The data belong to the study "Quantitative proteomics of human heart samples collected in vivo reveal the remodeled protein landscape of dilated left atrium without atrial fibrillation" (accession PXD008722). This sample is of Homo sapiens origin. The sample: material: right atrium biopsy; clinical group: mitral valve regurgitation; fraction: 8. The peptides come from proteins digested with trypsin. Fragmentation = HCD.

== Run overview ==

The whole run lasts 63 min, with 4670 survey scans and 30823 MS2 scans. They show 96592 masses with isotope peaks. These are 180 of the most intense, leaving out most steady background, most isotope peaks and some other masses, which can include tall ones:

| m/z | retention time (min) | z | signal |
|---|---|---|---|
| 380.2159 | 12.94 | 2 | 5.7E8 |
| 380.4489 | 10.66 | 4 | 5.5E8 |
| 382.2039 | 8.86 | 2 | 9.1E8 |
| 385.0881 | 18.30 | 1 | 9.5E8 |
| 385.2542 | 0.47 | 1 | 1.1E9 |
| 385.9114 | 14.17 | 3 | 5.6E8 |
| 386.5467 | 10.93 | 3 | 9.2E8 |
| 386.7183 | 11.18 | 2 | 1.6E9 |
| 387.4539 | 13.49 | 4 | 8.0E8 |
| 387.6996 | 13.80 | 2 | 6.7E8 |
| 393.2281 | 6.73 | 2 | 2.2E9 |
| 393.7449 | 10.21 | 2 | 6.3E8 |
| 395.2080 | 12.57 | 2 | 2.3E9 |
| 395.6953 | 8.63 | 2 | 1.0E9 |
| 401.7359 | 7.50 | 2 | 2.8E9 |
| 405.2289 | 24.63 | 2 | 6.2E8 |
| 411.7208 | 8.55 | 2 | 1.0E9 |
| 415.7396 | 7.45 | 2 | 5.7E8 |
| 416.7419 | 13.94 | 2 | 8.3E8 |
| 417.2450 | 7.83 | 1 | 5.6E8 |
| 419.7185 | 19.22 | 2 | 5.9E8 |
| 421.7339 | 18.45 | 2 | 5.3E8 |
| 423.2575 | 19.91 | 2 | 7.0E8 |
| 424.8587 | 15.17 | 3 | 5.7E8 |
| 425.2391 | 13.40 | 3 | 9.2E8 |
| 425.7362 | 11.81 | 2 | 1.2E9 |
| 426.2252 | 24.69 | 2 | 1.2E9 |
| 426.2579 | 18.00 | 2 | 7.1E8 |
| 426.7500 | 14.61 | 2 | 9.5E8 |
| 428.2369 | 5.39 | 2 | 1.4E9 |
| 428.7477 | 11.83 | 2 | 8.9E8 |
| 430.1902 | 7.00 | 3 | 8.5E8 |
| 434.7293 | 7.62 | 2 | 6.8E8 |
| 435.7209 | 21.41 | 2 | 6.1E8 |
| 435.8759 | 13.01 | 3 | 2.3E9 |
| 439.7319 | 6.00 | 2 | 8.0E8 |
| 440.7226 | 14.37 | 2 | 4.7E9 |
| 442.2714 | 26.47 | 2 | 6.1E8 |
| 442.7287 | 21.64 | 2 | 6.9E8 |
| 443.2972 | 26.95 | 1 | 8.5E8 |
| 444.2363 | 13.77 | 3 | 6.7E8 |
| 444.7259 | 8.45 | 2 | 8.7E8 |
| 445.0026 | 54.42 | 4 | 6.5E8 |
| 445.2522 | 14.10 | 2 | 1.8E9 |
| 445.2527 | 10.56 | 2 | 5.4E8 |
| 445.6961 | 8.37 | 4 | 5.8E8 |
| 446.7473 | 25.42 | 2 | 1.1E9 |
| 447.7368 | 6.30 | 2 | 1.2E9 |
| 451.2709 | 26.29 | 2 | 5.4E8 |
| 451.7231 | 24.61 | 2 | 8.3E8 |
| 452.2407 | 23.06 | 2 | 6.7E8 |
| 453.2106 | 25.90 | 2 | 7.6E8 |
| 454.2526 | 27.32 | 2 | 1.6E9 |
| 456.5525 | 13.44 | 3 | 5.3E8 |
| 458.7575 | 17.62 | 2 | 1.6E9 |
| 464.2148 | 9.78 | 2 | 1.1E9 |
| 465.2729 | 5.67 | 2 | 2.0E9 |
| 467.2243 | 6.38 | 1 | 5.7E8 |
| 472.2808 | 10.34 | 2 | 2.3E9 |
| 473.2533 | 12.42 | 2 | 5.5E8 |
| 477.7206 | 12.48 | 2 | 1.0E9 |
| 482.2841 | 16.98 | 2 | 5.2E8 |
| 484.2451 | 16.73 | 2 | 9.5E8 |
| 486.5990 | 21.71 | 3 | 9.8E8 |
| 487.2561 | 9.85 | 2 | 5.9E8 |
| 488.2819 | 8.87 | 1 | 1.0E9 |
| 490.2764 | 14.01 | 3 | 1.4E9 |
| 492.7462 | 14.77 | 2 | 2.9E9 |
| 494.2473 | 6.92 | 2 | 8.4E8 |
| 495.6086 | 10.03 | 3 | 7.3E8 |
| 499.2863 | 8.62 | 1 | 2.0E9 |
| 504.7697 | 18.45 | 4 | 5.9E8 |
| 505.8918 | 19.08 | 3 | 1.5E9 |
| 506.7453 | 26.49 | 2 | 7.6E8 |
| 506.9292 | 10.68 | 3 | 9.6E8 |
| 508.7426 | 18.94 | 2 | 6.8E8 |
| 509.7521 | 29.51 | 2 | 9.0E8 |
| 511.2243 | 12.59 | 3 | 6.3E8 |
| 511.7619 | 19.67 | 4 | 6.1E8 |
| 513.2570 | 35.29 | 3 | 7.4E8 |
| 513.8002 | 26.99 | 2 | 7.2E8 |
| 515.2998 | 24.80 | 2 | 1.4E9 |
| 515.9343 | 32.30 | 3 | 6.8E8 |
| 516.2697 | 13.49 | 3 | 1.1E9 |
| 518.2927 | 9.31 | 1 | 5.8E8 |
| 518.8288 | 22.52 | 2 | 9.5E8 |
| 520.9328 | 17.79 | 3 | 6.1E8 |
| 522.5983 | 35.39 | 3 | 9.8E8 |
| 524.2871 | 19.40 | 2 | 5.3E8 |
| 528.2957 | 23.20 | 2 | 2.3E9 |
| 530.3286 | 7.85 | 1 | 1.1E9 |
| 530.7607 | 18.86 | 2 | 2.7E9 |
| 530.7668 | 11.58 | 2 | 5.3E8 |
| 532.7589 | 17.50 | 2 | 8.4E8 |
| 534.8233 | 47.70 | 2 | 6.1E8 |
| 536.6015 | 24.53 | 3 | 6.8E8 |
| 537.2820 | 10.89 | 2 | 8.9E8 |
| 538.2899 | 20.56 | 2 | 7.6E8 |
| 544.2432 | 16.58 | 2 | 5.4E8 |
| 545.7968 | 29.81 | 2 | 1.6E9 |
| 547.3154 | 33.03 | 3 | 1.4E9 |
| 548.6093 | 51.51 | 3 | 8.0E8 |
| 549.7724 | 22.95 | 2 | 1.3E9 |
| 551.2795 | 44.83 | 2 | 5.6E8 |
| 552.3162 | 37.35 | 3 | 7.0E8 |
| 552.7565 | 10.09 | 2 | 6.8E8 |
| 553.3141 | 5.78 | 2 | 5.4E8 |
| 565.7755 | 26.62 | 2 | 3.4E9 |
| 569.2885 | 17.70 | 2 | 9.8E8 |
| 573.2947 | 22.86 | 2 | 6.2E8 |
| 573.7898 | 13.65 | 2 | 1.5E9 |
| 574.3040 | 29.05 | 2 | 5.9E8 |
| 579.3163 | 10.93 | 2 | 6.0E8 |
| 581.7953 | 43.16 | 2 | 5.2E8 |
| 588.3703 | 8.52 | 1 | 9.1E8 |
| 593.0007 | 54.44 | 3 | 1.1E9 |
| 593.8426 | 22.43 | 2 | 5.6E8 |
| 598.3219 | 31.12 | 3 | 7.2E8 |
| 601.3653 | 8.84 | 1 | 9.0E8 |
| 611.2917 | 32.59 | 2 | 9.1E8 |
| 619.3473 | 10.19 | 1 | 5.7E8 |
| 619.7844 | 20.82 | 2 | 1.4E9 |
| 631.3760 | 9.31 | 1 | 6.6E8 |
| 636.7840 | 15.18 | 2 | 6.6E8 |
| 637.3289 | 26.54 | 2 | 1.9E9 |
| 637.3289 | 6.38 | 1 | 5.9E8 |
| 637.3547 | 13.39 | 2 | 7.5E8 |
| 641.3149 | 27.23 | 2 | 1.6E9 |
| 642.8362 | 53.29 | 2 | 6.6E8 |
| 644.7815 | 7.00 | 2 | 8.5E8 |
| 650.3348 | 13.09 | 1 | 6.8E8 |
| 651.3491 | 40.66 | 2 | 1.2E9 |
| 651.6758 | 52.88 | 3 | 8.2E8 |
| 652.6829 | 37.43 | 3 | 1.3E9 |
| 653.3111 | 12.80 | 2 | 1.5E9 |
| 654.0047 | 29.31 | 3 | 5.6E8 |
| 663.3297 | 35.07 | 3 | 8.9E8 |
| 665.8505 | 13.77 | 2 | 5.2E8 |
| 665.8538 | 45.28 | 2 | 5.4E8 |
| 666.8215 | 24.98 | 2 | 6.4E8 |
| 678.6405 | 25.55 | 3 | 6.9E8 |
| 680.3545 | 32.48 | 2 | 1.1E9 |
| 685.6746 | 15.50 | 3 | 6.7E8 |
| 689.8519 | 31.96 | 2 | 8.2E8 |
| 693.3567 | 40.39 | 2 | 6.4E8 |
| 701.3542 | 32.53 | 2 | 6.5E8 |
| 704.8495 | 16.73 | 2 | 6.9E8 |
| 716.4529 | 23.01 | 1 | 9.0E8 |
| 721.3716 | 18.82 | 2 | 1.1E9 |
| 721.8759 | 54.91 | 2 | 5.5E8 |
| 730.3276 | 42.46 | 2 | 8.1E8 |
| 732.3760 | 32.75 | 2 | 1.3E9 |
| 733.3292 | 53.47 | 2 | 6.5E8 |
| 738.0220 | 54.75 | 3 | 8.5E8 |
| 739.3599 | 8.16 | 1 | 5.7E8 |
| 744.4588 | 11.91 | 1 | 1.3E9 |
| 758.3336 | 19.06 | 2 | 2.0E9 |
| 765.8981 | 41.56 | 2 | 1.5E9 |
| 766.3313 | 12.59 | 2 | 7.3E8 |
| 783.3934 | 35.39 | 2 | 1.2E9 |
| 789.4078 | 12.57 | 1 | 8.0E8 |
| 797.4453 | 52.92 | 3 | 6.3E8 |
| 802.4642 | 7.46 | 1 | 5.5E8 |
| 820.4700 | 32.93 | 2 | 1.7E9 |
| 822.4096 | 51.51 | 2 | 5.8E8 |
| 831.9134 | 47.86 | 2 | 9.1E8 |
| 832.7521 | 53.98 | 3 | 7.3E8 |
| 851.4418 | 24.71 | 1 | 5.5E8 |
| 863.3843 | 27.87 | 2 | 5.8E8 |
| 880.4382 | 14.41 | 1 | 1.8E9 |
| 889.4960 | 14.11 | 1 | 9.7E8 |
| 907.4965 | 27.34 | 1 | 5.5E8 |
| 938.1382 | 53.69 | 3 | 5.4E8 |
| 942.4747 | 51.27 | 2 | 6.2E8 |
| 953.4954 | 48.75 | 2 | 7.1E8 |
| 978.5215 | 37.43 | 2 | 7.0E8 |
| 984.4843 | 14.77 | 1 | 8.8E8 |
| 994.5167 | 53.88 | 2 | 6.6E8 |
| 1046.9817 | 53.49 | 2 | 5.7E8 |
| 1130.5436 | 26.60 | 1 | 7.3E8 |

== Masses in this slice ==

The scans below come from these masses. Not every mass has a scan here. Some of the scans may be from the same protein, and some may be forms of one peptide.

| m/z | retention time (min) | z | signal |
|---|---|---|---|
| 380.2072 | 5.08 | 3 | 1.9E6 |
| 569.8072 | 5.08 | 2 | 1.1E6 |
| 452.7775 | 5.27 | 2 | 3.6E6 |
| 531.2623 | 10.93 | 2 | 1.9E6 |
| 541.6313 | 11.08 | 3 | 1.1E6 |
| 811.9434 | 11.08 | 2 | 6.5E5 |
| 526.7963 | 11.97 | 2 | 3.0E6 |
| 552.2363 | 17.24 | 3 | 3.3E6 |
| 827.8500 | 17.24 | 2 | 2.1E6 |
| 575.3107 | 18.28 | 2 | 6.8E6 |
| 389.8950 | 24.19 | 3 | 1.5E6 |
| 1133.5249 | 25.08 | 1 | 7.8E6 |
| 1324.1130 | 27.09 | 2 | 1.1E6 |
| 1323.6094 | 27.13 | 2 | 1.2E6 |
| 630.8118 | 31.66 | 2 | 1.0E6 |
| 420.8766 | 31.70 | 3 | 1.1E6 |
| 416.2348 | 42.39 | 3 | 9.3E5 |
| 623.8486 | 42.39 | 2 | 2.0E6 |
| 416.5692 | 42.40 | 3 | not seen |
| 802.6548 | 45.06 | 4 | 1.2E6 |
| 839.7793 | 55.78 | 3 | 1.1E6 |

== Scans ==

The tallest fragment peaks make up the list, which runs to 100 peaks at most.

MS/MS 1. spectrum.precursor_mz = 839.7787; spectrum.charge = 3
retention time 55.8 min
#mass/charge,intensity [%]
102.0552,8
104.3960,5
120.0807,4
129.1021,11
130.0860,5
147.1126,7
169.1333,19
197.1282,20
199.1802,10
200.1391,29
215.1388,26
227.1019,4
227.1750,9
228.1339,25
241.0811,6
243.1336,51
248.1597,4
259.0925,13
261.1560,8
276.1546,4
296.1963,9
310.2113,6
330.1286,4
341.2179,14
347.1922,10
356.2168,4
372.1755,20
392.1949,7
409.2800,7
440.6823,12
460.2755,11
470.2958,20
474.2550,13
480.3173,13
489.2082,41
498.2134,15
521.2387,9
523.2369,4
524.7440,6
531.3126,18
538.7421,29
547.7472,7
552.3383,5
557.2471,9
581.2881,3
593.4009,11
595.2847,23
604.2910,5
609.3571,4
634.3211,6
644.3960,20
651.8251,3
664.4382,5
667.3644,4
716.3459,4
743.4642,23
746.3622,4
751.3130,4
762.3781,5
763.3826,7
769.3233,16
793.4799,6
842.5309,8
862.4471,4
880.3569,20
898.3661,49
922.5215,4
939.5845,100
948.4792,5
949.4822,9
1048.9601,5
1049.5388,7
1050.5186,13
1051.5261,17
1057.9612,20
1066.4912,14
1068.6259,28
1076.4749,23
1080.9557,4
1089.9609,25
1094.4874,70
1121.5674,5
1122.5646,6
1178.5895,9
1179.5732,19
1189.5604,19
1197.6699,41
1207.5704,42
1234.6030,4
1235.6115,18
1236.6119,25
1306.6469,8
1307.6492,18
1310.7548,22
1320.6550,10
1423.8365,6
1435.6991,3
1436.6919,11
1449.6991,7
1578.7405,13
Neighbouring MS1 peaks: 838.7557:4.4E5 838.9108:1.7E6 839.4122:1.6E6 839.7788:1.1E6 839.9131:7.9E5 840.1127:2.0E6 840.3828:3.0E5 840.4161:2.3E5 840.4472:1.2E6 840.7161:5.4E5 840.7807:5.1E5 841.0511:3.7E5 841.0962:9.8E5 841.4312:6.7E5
Candidate: [Formyl]-AWRDPDEPVLLEEPVVLALAEK, 75%
Protein: Aldo-keto reductase family 1 member A1 (AKR1A1, P14550), if the peptide is right
Labelled peaks:
102.0552  imm. E
129.1021  y1-H2O
130.0860  y1-NH3
147.1126  y1
169.1333  internal PV-CO
197.1282  internal PV
199.1802  internal LL-CO
215.1388  internal LE-CO
227.1019  internal EP
227.1750  internal LL
241.0811  internal EE-H2O
243.1336  internal LE
259.0925  internal EE
276.1546  y2
296.1963  internal PVV
310.2113  internal PVL
347.1922  y3
356.2168  internal LLE
372.1755  internal LEE
409.2800  internal PVVL
440.6823  b7-H2O++
460.2755  y4
470.2958  y9++
480.3173  internal PVVLA
489.2082  b8-H2O++
498.2134  b8++
531.3126  y5
538.7421  b9-H2O++
547.7472  b9++
552.3383  internal PVLLE
557.2471  b4
593.4009  internal PVVLAL
595.2847  b10-H2O++
604.2910  b10++
644.3960  y6
651.8251  b11-H2O++
716.3459  b12-H2O++
743.4642  y7
751.3130  b6-H2O
769.3233  b6
842.5309  y8
880.3569  b7-H2O
898.3661  b7
939.5845  y9
1066.4912  a9
1068.6259  y10
1076.4749  b9-H2O
1094.4874  b9
1179.5732  a10
1189.5604  b10-H2O
1197.6699  y11
1207.5704  b10
1310.7548  y12
1320.6550  b11
1423.8365  y13
1449.6991  b12
1578.7405  b13

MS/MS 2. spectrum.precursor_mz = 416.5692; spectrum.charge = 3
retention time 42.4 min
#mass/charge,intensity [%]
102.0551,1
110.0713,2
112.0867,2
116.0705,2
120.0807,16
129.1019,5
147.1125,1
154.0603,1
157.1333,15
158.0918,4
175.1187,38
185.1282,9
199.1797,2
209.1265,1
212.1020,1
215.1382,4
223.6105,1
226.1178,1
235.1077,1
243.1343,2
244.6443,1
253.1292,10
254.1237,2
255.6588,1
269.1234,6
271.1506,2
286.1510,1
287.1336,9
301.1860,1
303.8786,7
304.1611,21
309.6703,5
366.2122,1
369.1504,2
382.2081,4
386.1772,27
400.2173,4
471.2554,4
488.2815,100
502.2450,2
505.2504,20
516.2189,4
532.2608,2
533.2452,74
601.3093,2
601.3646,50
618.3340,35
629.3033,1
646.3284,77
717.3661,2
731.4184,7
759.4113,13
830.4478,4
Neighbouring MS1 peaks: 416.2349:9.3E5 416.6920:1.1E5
Candidate: NRDFLLALER at M+1, 99%
Protein: CUE domain-containing protein 1 (CUEDC1, Q9NWM3)
Labelled peaks:
102.0551  imm. E
112.0867  imm. R-NH3
120.0807  imm. F
157.1333  internal LA-CO
158.0918  y1-NH3
175.1187  y1
185.1282  internal LA
209.1265  y3++
215.1382  internal LE-CO
243.1343  internal LE
244.6443  y4++
254.1237  b2-NH3
271.1506  b2
286.1510  y2-H2O
287.1336  y2-NH3
301.1860  y5++
304.1611  y2
369.1504  b3-NH3
386.1772  b3
400.2173  y3-NH3
471.2554  y4-NH3
488.2815  y4
505.2504  a4
516.2189  b4-NH3
533.2452  b4
601.3646  y5
618.3340  a5
629.3033  b5-NH3
646.3284  b5
731.4184  a6
759.4113  b6
830.4478  b7

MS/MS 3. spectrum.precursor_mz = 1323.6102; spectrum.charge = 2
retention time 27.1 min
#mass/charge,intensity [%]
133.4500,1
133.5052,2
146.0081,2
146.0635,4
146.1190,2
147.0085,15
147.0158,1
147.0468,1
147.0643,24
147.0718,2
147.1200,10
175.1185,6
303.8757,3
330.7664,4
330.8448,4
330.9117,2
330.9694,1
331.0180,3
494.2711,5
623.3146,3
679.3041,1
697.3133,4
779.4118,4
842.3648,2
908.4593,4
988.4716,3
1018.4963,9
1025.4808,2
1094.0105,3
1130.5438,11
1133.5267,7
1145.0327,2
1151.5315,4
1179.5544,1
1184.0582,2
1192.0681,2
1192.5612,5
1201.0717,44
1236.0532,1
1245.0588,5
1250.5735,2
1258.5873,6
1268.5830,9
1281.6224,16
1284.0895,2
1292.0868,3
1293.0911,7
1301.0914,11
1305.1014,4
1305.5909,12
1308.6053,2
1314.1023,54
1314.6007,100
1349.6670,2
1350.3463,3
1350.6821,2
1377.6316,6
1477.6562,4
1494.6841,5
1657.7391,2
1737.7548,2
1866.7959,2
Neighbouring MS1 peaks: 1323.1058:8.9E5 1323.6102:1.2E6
Candidate: EDITHTYKYPEGSSEEREAFTR at M+1, 99%
Protein: Protein-glutamine gamma-glutamyltransferase 2 (TGM2, P21980)
Labelled peaks:
175.1185  y1
494.2711  y4
623.3146  y5
679.3041  b6-H2O
697.3133  b6
779.4118  y6
842.3648  b7-H2O
908.4593  y7
988.4716  b8
1025.4808  y17++
1094.0105  y18++
1133.5267  b9-H2O
1151.5315  b9
1192.0681  y20-H2O++
1192.5612  y20-NH3++
1201.0717  y20++
1236.0532  b21++
1250.5735  y11-H2O
1258.5873  y21++
1268.5830  y11
1314.1023  precursor-H2O++
1314.6007  precursor-NH3++
1377.6316  b11
1477.6562  y13-NH3
1494.6841  y13
1657.7391  y14
1737.7548  b15
1866.7959  b16

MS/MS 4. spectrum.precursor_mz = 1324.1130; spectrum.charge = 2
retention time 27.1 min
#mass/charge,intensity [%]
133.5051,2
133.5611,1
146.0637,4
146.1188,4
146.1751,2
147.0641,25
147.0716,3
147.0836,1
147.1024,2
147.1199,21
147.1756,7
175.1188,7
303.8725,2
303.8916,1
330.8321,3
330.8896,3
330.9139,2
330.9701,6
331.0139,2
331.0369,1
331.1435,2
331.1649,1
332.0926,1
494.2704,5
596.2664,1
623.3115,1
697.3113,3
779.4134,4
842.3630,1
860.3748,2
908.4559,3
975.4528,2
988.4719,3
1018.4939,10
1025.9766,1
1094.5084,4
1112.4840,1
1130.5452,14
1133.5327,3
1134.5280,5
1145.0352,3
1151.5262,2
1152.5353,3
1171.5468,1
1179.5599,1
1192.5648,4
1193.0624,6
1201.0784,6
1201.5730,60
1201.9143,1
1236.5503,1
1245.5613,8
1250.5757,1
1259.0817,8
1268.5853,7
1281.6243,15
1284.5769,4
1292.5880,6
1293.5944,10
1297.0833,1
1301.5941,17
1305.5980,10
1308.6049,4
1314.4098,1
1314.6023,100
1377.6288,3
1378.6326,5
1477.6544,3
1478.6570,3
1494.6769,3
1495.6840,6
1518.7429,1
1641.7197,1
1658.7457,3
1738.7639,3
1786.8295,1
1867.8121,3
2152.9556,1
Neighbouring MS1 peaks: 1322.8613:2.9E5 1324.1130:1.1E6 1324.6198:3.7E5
Candidate: EDITHTYKYPEGSSEEREAFTR at M+2, 99%
Protein: Protein-glutamine gamma-glutamyltransferase 2 (TGM2, P21980)
Labelled peaks:
175.1188  y1
494.2704  y4
596.2664  b5
623.3115  y5
697.3113  b6
779.4134  y6
842.3630  b7-H2O
860.3748  b7
908.4559  y7
988.4719  b8
1133.5327  b9-H2O
1134.5280  b9-H2O isotope
1151.5262  b9
1152.5353  b9 isotope
1192.5648  y20-NH3++
1193.0624  y20-NH3++ isotope
1201.0784  y20++
1201.5730  y20++ isotope
1250.5757  y11-H2O
1268.5853  y11
1314.6023  precursor-NH3++
1377.6288  b11
1378.6326  b11 isotope
1477.6544  y13-NH3
1478.6570  y13-NH3 isotope
1494.6769  y13
1495.6840  y13 isotope

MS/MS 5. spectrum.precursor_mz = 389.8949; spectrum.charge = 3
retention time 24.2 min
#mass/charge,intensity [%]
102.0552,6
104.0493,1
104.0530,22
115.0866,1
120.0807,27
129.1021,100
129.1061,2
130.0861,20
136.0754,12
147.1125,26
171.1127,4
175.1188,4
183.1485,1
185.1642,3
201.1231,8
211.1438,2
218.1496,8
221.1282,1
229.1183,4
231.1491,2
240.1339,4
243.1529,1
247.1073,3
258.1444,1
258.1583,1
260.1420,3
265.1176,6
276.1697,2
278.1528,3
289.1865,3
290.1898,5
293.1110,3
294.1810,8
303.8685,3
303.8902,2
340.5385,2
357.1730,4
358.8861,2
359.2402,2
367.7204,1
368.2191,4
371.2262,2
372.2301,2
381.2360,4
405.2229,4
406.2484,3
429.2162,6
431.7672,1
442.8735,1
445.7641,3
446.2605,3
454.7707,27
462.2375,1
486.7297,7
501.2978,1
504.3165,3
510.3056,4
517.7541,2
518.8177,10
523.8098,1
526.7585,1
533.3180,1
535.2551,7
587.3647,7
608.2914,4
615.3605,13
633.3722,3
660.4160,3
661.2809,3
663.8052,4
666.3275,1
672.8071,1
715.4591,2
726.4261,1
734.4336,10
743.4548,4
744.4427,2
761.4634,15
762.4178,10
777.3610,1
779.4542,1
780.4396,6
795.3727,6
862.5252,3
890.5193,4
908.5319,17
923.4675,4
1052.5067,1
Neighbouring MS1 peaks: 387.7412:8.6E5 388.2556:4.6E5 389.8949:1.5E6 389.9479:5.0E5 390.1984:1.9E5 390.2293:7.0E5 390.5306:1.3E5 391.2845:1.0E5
Candidate: MKFTRPLFK, 99%
Protein: Leukotriene A-4 hydrolase (LTA4H, P09960)
Labelled peaks:
104.0530  imm. M
120.0807  imm. F
129.1021  y1-H2O
130.0861  y1-NH3
147.1125  y1
260.1420  b2
276.1697  y2-H2O
294.1810  y2
372.2301  y6-H2O++
381.2360  y6++
405.2229  internal FTR
445.7641  y7-H2O++
446.2605  y7-NH3++
454.7707  y7++
504.3165  y4
510.3056  y8-NH3++
518.8177  y8++
533.3180  internal KFTR
660.4160  y5
743.4548  y6-H2O
744.4427  y6-NH3
761.4634  y6
890.5193  y7-H2O
908.5319  y7

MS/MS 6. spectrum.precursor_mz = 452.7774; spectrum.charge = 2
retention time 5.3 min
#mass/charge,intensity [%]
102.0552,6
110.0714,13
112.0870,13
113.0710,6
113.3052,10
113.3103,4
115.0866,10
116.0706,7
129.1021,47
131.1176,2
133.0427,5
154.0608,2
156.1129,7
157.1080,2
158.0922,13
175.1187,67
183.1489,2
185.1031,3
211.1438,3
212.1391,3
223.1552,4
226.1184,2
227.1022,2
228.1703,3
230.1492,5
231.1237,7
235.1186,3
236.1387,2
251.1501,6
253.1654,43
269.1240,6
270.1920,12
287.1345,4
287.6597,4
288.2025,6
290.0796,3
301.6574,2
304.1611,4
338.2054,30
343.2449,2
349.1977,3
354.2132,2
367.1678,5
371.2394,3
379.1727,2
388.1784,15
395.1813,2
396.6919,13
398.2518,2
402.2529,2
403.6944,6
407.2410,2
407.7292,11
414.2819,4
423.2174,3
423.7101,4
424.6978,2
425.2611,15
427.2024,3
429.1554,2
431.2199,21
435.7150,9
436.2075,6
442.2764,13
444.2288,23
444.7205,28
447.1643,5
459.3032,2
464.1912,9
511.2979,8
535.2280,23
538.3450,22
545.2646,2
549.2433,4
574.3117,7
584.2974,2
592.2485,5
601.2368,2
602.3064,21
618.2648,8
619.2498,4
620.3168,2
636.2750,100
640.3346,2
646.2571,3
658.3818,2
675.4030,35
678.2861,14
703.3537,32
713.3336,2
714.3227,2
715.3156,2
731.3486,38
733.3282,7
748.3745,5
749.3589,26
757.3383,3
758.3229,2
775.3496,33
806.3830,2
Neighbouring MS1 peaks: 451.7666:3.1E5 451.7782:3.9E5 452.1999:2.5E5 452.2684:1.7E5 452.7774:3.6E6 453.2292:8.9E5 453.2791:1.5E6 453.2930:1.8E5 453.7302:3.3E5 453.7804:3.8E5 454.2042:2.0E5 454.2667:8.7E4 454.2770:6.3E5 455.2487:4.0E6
Candidate: TKHLHLR, 99%
Protein: Leukotriene A-4 hydrolase (LTA4H, P09960)
Labelled peaks:
110.0714  imm. H
112.0870  imm. R-NH3
157.1080  y1-H2O
158.0922  y1-NH3
175.1187  y1
212.1391  b2-H2O
230.1492  b2
270.1920  y2-H2O
288.2025  y2
338.2054  y5++
349.1977  b3-H2O
402.2529  y6++
425.2611  y3
538.3450  y4
658.3818  y5-NH3
675.4030  y5

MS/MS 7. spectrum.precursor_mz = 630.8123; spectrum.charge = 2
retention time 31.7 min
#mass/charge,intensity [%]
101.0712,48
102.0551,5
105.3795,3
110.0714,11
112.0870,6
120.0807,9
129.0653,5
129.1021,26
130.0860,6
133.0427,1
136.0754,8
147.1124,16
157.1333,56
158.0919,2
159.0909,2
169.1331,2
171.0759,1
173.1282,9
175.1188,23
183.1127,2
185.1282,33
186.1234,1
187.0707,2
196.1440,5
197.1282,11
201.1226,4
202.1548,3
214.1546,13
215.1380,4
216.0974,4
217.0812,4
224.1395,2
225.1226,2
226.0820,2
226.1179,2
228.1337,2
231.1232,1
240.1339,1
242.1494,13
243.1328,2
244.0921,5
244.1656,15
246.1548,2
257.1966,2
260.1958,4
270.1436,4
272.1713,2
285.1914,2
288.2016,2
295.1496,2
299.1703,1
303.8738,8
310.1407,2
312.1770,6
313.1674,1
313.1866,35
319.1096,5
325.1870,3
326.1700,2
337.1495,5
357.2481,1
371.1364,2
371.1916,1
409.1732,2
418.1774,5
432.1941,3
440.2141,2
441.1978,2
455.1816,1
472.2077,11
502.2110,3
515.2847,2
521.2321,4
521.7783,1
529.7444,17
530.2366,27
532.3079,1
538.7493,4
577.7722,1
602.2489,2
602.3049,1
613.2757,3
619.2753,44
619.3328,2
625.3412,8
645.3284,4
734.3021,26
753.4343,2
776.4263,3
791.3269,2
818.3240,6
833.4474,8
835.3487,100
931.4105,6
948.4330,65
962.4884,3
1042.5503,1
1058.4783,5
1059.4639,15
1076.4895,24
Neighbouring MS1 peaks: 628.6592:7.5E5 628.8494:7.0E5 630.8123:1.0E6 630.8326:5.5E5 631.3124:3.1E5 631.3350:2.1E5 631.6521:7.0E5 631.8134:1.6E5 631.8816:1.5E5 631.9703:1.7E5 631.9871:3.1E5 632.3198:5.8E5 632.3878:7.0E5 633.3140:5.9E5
Candidate: ALQITDFC[Carbamidomethyl]HR, 99%
Protein: Intermembrane lipid transfer protein VPS13D (VPS13D, Q5THJ4)
Labelled peaks:
101.0712  imm. Q
110.0714  imm. H
112.0870  imm. R-NH3
120.0807  imm. F
133.0427  imm. C(cam)
157.1333  a2
158.0919  y1-NH3
175.1188  y1
185.1282  b2
197.1282  internal IT-H2O
214.1546  internal LQ-CO
215.1380  internal IT
217.0812  internal TD
242.1494  internal LQ
285.1914  a3
295.1496  y2-NH3
312.1770  y2
313.1866  b3
409.1732  y6-H2O++
418.1774  y6++
455.1816  y3-NH3
472.2077  y3
529.7444  y8-H2O++
530.2366  y8-NH3++
538.7493  y8++
602.2489  y4-NH3
619.2753  y4
734.3021  y5
818.3240  y6-NH3
835.3487  y6
931.4105  y7-NH3
948.4330  y7
1058.4783  y8-H2O
1059.4639  y8-NH3
1076.4895  y8
Another precursor seems to contribute: ALNEGGFQSIPK, charge 2, m/z 630.83; its peaks: y1 147.1124, y2 244.1656, b3 299.1703, y3 357.2481, y7 776.4263, y8 833.4474, y9 962.4884

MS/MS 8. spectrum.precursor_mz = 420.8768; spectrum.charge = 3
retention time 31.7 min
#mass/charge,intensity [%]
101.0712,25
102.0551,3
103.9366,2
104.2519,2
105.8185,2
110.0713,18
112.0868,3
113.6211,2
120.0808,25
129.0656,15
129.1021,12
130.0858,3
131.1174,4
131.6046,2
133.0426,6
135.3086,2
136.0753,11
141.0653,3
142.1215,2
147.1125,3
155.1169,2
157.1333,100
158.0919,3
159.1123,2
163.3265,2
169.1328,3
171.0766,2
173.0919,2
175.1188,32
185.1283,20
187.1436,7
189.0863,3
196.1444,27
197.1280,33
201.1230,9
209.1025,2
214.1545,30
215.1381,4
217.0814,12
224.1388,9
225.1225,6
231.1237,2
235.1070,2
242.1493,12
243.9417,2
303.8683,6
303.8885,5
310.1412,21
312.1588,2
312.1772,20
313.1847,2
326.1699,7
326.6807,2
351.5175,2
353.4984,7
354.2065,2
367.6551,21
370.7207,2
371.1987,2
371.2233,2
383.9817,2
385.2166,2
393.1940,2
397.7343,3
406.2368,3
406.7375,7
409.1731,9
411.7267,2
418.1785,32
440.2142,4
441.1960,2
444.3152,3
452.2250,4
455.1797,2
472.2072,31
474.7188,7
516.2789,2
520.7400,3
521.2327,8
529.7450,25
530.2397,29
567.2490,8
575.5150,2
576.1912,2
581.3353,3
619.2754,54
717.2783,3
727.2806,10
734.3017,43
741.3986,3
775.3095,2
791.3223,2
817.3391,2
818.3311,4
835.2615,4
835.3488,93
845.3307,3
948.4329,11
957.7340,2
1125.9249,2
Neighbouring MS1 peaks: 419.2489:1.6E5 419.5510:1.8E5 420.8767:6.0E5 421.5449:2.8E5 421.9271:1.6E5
The same neutral mass as scan 7, at another charge and at about the same time. The peaks in common include scan 7's y1, y2, y3, y4, y5, y6, y6++ and y7.
Candidate: ALQITDFC[Carbamidomethyl]HR, 99%
Protein: Intermembrane lipid transfer protein VPS13D (VPS13D, Q5THJ4)
Labelled peaks:
101.0712  imm. Q
110.0713  imm. H
112.0868  imm. R-NH3
120.0808  imm. F
133.0426  imm. C(cam)
157.1333  a2
158.0919  y1-NH3
175.1188  y1
185.1283  b2
187.1436  internal IT-CO
189.0863  internal TD-CO
197.1280  internal IT-H2O
214.1545  internal LQ-CO
215.1381  internal IT
217.0814  internal TD
242.1493  internal LQ
310.1412  y4++
312.1772  y2
313.1847  b3
367.6551  y5++
409.1731  y6-H2O++
418.1785  y6++
455.1797  y3-NH3
472.2072  y3
474.7188  y7++
529.7450  y8-H2O++
530.2397  y8-NH3++
619.2754  y4
717.2783  y5-NH3
734.3017  y5
817.3391  y6-H2O
835.3488  y6
948.4329  y7

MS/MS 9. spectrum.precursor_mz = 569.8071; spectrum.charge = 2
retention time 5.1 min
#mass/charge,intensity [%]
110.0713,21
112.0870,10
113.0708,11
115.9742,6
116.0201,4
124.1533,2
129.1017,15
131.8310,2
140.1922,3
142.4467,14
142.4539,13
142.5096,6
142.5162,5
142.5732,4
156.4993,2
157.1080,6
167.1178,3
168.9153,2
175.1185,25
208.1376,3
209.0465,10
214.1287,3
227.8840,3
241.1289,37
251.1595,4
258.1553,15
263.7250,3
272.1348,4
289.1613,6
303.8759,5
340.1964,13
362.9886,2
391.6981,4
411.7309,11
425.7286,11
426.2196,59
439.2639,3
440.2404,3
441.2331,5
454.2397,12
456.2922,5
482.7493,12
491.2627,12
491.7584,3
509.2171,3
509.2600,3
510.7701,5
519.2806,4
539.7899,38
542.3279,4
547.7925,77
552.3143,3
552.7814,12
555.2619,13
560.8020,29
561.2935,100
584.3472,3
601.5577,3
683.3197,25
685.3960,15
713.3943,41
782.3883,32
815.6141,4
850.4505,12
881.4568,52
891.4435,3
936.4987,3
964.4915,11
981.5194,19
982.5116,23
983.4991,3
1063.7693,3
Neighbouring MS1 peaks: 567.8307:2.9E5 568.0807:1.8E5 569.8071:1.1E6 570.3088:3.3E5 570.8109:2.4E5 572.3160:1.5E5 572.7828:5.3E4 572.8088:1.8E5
Candidate: TRVVQEHGGR, 99%
Protein: Protease-associated domain-containing protein 1 (PRADC1, Q9BSG0)
Labelled peaks:
110.0713  imm. H
112.0870  imm. R-NH3
157.1080  y1-H2O
175.1185  y1
214.1287  y2-H2O
241.1289  b2-NH3
258.1553  b2
272.1348  y3-NH3
289.1613  y3
340.1964  b3-NH3
391.6981  y7++
425.7286  b7++
426.2196  y4
439.2639  b4-NH3
441.2331  y8++
454.2397  b8++
456.2922  b4
482.7493  b9++
510.7701  y9-NH3++
519.2806  y9++
555.2619  y5
560.8020  precursor-H2O++
561.2935  precursor-NH3++
584.3472  b5
683.3197  y6
685.3960  a6
713.3943  b6
782.3883  y7
850.4505  b7
881.4568  y8
936.4987  a9
964.4915  b9

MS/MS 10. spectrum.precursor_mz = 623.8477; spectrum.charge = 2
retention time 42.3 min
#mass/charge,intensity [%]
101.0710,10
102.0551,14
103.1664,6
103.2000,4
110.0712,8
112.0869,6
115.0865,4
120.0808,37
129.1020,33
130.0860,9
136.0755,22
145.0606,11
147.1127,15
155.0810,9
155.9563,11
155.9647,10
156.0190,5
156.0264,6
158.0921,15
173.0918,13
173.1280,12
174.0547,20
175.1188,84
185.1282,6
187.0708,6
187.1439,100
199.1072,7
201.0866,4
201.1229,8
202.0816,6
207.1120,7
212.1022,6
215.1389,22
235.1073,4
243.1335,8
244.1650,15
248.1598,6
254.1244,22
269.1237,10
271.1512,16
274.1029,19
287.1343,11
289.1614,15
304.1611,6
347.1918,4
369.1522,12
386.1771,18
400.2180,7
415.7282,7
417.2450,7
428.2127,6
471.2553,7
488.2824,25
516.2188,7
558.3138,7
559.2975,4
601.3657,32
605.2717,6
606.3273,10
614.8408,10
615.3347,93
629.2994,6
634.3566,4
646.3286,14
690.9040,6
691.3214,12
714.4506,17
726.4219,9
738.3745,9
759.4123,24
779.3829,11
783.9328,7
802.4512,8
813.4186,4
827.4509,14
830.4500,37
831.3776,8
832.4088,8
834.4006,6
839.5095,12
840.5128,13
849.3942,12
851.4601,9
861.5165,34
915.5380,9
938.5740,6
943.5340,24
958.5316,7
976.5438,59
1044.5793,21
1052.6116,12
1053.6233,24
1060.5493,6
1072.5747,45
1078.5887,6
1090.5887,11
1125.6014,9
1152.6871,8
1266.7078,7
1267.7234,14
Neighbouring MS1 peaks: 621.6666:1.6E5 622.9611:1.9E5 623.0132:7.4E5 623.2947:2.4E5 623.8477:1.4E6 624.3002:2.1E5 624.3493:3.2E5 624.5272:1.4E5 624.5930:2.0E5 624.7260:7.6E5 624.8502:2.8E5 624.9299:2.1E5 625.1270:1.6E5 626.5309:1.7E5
Candidate: NRDFLLALER, 99%
Protein: CUE domain-containing protein 1 (CUEDC1, Q9NWM3)
Labelled peaks:
102.0551  imm. E
112.0869  imm. R-NH3
120.0808  imm. F
158.0921  y1-NH3
175.1188  y1
185.1282  internal LA
215.1389  internal LE-CO
243.1335  internal LE
254.1244  b2-NH3
271.1512  b2
287.1343  y2-NH3
304.1611  y2
369.1522  b3-NH3
386.1771  b3
400.2180  y3-NH3
415.7282  b7++
417.2450  y3
471.2553  y4-NH3
488.2824  y4
516.2188  b4-NH3
558.3138  y9-NH3++
601.3657  y5
614.8408  precursor-H2O++
615.3347  precursor-NH3++
629.2994  b5-NH3
646.3286  b5
714.4506  y6
759.4123  b6
802.4512  a7
813.4186  b7-NH3
830.4500  b7
861.5165  y7
915.5380  a8
943.5340  b8
958.5316  y8-H2O
976.5438  y8
1044.5793  a9
1072.5747  b9

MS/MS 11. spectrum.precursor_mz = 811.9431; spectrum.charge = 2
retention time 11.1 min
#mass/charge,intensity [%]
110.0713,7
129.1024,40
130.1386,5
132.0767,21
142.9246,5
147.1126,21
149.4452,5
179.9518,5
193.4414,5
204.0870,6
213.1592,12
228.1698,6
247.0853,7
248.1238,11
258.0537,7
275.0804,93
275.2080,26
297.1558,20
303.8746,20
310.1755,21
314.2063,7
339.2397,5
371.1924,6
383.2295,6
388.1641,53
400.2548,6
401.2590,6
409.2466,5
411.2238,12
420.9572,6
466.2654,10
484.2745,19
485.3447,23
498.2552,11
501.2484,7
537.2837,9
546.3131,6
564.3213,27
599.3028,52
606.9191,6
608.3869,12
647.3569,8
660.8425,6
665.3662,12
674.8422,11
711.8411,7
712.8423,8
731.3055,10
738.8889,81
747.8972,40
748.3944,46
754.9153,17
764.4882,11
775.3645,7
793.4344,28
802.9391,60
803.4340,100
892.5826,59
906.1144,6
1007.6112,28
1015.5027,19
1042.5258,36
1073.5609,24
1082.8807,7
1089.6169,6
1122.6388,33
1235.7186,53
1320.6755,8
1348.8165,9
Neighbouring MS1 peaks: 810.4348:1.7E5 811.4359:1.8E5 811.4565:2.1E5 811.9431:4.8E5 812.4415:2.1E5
Candidate: NC[Carbamidomethyl]ILDDKRPHVKK, 99%
Protein: Intermembrane lipid transfer protein VPS13A (VPS13A, Q96RL7)
Labelled peaks:
110.0713  imm. H
129.1024  y1-H2O
147.1126  y1
228.1698  internal VK
247.0853  a2
258.0537  b2-NH3
275.0804  b2
275.2080  y2
388.1641  b3
501.2484  b4
608.3869  y5
674.8422  b11++
731.3055  b6
738.8889  b12++
754.9153  y12++
764.4882  y6
802.9391  precursor-H2O++
803.4340  precursor-NH3++
892.5826  y7
1007.6112  y8
1015.5027  b8
1122.6388  y9
1235.7186  y10
1348.8165  y11

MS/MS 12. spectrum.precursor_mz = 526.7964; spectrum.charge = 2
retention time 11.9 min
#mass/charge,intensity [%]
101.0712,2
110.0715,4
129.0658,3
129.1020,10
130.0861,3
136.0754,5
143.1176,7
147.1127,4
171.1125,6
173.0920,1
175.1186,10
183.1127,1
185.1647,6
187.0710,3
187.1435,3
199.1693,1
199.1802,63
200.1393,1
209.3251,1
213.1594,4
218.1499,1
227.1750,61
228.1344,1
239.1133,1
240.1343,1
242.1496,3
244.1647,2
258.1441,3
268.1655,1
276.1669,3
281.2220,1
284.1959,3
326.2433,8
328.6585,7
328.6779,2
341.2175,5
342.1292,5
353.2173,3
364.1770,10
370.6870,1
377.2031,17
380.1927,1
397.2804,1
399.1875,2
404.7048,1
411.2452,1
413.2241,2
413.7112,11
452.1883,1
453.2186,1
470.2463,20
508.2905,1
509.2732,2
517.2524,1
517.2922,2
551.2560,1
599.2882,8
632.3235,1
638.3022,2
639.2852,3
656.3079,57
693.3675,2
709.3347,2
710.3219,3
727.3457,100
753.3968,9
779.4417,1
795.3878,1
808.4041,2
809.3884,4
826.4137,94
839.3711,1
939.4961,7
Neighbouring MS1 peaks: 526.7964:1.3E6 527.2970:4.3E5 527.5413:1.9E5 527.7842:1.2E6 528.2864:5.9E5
Candidate: LLVAGEGHTR, 99%
Protein: Alanine aminotransferase 1 (GPT, P24298)
Labelled peaks:
101.0712  internal AG-CO
110.0715  imm. H
129.0658  internal AG
143.1176  internal VA-CO
171.1125  internal VA
175.1186  y1
185.1647  internal LV-CO
187.0710  internal GE
199.1802  a2
213.1594  internal LV
227.1750  b2
228.1344  internal VAG
239.1133  internal HT
276.1669  y2
284.1959  internal LVA
326.2433  b3
328.6585  y6++
341.2175  internal LVAG
364.1770  y7++
397.2804  b4
404.7048  y8-H2O++
413.2241  y3
413.7112  y8++
453.2186  y4-NH3
470.2463  y4
599.2882  y5
638.3022  y6-H2O
639.2852  y6-NH3
656.3079  y6
709.3347  y7-H2O
710.3219  y7-NH3
727.3457  y7
808.4041  y8-H2O
809.3884  y8-NH3
826.4137  y8
939.4961  y9

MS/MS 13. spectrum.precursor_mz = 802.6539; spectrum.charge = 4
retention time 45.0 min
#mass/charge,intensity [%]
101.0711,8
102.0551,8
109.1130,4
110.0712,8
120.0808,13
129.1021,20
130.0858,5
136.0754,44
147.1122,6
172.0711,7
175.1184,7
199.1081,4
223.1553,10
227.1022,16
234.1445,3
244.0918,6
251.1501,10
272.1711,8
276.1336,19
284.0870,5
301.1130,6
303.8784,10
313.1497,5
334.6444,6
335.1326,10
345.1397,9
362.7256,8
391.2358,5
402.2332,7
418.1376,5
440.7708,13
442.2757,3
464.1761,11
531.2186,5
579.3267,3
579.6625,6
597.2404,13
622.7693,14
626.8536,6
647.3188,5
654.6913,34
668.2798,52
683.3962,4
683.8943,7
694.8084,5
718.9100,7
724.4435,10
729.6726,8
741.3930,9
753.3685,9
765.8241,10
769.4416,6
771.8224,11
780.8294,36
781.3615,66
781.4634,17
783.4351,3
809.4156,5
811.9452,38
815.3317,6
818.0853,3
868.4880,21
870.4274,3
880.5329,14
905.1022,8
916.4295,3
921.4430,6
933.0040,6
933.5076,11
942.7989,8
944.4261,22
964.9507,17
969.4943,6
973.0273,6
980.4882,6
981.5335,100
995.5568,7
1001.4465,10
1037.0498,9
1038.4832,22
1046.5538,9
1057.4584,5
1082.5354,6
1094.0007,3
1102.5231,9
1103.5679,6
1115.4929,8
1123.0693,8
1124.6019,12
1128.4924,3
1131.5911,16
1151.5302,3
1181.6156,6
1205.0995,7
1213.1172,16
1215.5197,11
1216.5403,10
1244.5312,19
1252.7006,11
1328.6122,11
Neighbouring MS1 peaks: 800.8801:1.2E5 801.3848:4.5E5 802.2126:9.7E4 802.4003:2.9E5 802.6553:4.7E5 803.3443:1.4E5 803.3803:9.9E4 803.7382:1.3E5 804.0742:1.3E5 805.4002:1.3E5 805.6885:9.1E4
Candidate: HIDC[Carbamidomethyl]AAIYGNEPEIGEALKEDVGPGKAVPR at M+2, 99%
Protein: Aldo-keto reductase family 1 member A1 (AKR1A1, P14550)
Labelled peaks:
102.0551  imm. E
110.0712  imm. H
136.0754  imm. Y
172.0711  internal GN
175.1184  y1
199.1081  internal EP-CO
223.1553  a2
227.1022  internal EP
244.0918  internal NE
251.1501  b2
272.1711  y2
301.1130  internal GNE
334.6444  b6++
335.1326  internal YGN
362.7256  y7++
391.2358  y8++
418.1376  internal DC[Carbamidomethyl]AA
440.7708  y9++
442.2757  y4
464.1761  internal YGNE
579.3267  y17+++
579.6625  y17+++ isotope
597.2404  b5
622.7693  b11++
626.8536  y12++
654.6913  y19+++
668.2798  b6
683.3962  y13++
683.8943  y13++ isotope
718.9100  y14++
724.4435  y7
753.3685  a7
781.3615  b7
781.4634  y8
783.4351  y15++
811.9452  y16++
868.4880  y17++
880.5329  y9
916.4295  a8
933.0040  y18++
933.5076  y18++ isotope
944.4261  b8
973.0273  y19-NH3++
981.5335  y19++
995.5568  y10
1001.4465  b9
1037.0498  y20-H2O++
1115.4929  b10
1123.0693  y22-NH3++
1124.6019  y11
1131.5911  y22++
1213.1172  y23++
1216.5403  a11
1244.5312  b11
1252.7006  y12

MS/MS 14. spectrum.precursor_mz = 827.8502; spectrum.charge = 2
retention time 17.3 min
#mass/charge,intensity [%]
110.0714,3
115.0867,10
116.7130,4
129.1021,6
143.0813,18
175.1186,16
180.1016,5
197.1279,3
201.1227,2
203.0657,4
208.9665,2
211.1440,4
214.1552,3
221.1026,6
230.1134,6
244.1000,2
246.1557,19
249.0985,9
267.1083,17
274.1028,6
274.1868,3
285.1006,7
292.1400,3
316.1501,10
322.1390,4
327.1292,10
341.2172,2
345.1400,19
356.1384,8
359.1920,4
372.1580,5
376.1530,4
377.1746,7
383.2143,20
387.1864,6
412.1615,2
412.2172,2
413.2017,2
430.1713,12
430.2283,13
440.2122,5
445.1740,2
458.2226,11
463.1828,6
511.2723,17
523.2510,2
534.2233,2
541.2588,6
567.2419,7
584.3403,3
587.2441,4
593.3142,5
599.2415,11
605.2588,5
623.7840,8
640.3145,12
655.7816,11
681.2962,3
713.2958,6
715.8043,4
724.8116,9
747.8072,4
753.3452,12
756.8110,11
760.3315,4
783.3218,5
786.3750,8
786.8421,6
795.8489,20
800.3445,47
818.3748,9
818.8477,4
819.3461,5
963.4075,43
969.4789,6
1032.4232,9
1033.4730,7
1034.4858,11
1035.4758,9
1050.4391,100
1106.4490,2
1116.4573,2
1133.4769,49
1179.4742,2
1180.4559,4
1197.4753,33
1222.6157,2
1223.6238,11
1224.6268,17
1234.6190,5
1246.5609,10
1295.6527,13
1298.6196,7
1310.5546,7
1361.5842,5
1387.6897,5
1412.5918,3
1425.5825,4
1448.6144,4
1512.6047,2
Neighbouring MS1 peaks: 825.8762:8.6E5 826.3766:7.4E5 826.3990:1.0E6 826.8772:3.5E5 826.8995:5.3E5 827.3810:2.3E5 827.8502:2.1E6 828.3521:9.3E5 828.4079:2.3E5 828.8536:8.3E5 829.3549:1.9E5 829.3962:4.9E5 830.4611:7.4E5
Candidate: AASDLM[Oxidation]SYC[Carbamidomethyl]EQHAR, 99%
Protein: Guanine nucleotide-binding protein G(I)/G(S)/G(O) subunit gamma-7 (GNG7, O60262)
Labelled peaks:
110.0714  imm. H
115.0867  a2
143.0813  b2
175.1186  y1
203.0657  internal SD
230.1134  b3
246.1557  y2
274.1028  internal ASD
316.1501  internal SDL
327.1292  b4-H2O
345.1400  b4
376.1530  internal DLM[Oxidation]
383.2143  y3
387.1864  internal ASDL
430.2283  a5
440.2122  b5-H2O
458.2226  b5
463.1828  internal SDLM[Oxidation]
511.2723  y4
541.2588  b6-CH4SO
567.2419  y9-CH4SO++
587.2441  b6-H2O
599.2415  y9++
605.2588  b6
623.7840  y10-CH4SO++
640.3145  y5
655.7816  y10++
681.2962  y11-CH4SO++
713.2958  y11++
724.8116  y12-CH4SO++
747.8072  y12-H2O++
756.8110  y12++
783.3218  y6-NH3
795.8489  precursor-CH4SO++
800.3445  y6
818.8477  precursor-H2O++
819.3461  precursor-H2O++ isotope
963.4075  y7
1032.4232  y8-H2O
1050.4391  y8
1133.4769  y9-CH4SO
1179.4742  y9-H2O
1180.4559  y9-NH3
1197.4753  y9
1246.5609  y10-CH4SO
1310.5546  y10
1361.5842  y11-CH4SO
1425.5825  y11
1448.6144  y12-CH4SO
1512.6047  y12

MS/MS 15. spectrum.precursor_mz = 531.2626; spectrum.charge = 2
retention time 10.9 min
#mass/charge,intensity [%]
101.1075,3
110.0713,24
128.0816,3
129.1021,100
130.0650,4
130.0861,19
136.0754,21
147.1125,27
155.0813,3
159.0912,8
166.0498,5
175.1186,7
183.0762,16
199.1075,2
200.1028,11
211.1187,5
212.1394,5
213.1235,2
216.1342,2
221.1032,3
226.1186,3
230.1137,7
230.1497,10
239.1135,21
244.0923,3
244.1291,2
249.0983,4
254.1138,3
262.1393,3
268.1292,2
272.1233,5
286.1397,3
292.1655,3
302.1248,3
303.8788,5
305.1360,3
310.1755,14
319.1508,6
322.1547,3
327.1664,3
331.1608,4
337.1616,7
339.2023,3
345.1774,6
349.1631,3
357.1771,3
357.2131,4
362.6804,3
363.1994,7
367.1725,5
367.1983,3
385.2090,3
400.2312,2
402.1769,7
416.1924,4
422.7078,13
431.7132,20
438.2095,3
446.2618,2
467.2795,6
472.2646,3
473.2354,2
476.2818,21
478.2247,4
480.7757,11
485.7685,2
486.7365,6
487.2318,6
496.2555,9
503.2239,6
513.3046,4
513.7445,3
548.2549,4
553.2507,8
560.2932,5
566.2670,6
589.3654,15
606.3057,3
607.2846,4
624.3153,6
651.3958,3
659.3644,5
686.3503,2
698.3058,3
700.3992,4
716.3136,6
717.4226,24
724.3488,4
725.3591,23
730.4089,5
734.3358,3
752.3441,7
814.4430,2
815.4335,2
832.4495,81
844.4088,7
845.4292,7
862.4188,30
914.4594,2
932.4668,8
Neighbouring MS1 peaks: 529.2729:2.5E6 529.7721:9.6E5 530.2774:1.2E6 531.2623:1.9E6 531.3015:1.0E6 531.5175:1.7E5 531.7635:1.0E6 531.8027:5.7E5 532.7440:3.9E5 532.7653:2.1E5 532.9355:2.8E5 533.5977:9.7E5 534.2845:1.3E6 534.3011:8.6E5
Candidate: AQHTQWYK, 99%
Protein: Rab11 family-interacting protein 5 (RAB11FIP5, Q9BXF6)
Labelled peaks:
101.1075  imm. K
110.0713  imm. H
129.1021  y1-H2O
130.0861  y1-NH3
136.0754  imm. Y
147.1125  y1
159.0912  imm. W
183.0762  b2-NH3
200.1028  b2
292.1655  y2-H2O
310.1755  y2
319.1508  b3-H2O
337.1616  b3
349.1631  internal QHT-H2O
367.1725  internal QHT
416.1924  internal TQW
422.7078  y6-H2O++
431.7132  y6++
438.2095  b4
486.7365  y7-H2O++
487.2318  y7-NH3++
496.2555  y3
548.2549  b5-H2O
553.2507  internal HTQW
566.2670  b5
606.3057  y4-H2O
607.2846  y4-NH3
624.3153  y4
724.3488  a6
725.3591  y5
734.3358  b6-H2O
752.3441  b6
844.4088  y6-H2O
862.4188  y6

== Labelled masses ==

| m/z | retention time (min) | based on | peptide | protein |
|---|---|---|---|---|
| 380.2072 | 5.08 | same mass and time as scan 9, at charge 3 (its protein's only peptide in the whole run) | TRVVQEHGGR | PRADC1 (rests on one peptide) |
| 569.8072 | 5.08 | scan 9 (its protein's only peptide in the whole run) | TRVVQEHGGR | PRADC1 (rests on one peptide) |
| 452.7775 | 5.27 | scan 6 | TKHLHLR | LTA4H |
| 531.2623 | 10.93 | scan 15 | AQHTQWYK | RAB11FIP5 |
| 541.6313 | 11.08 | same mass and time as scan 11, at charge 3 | NC[Carbamidomethyl]ILDDKRPHVKK | VPS13A |
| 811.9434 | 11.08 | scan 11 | NC[Carbamidomethyl]ILDDKRPHVKK | VPS13A |
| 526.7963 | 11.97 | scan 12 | LLVAGEGHTR | GPT |
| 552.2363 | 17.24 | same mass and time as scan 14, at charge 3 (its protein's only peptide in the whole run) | AASDLM[Oxidation]SYC[Carbamidomethyl]EQHAR | GNG7 (rests on one peptide) |
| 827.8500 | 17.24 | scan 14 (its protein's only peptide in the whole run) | AASDLM[Oxidation]SYC[Carbamidomethyl]EQHAR | GNG7 (rests on one peptide) |
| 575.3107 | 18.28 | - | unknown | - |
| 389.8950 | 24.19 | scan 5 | MKFTRPLFK | LTA4H |
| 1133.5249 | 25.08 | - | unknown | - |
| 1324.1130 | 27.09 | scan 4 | EDITHTYKYPEGSSEEREAFTR at M+2 | TGM2 |
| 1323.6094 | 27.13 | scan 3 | EDITHTYKYPEGSSEEREAFTR at M+1 | TGM2 |
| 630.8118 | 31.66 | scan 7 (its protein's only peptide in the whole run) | ALQITDFC[Carbamidomethyl]HR | VPS13D (rests on one peptide) |
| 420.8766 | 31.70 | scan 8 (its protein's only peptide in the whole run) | ALQITDFC[Carbamidomethyl]HR | VPS13D (rests on one peptide) |
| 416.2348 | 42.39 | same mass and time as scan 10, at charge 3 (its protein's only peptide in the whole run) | NRDFLLALER | CUEDC1 (rests on one peptide) |
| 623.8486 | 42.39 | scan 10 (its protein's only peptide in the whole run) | NRDFLLALER | CUEDC1 (rests on one peptide) |
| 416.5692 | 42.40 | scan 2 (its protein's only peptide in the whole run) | NRDFLLALER at M+1 | CUEDC1 (rests on one peptide) |
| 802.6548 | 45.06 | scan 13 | HIDC[Carbamidomethyl]AAIYGNEPEIGEALKEDVGPGKAVPR at M+2 | AKR1A1 |
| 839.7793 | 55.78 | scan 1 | [Formyl]-AWRDPDEPVLLEEPVVLALAEK (uncertain) | AKR1A1, if the peptide is right |

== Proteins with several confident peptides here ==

- Scans 5 and 6: 2 peptides of Leukotriene A-4 hydrolase (LTA4H, P09960). These scans cover residues 19-25 and 565-573 of its 611 residues.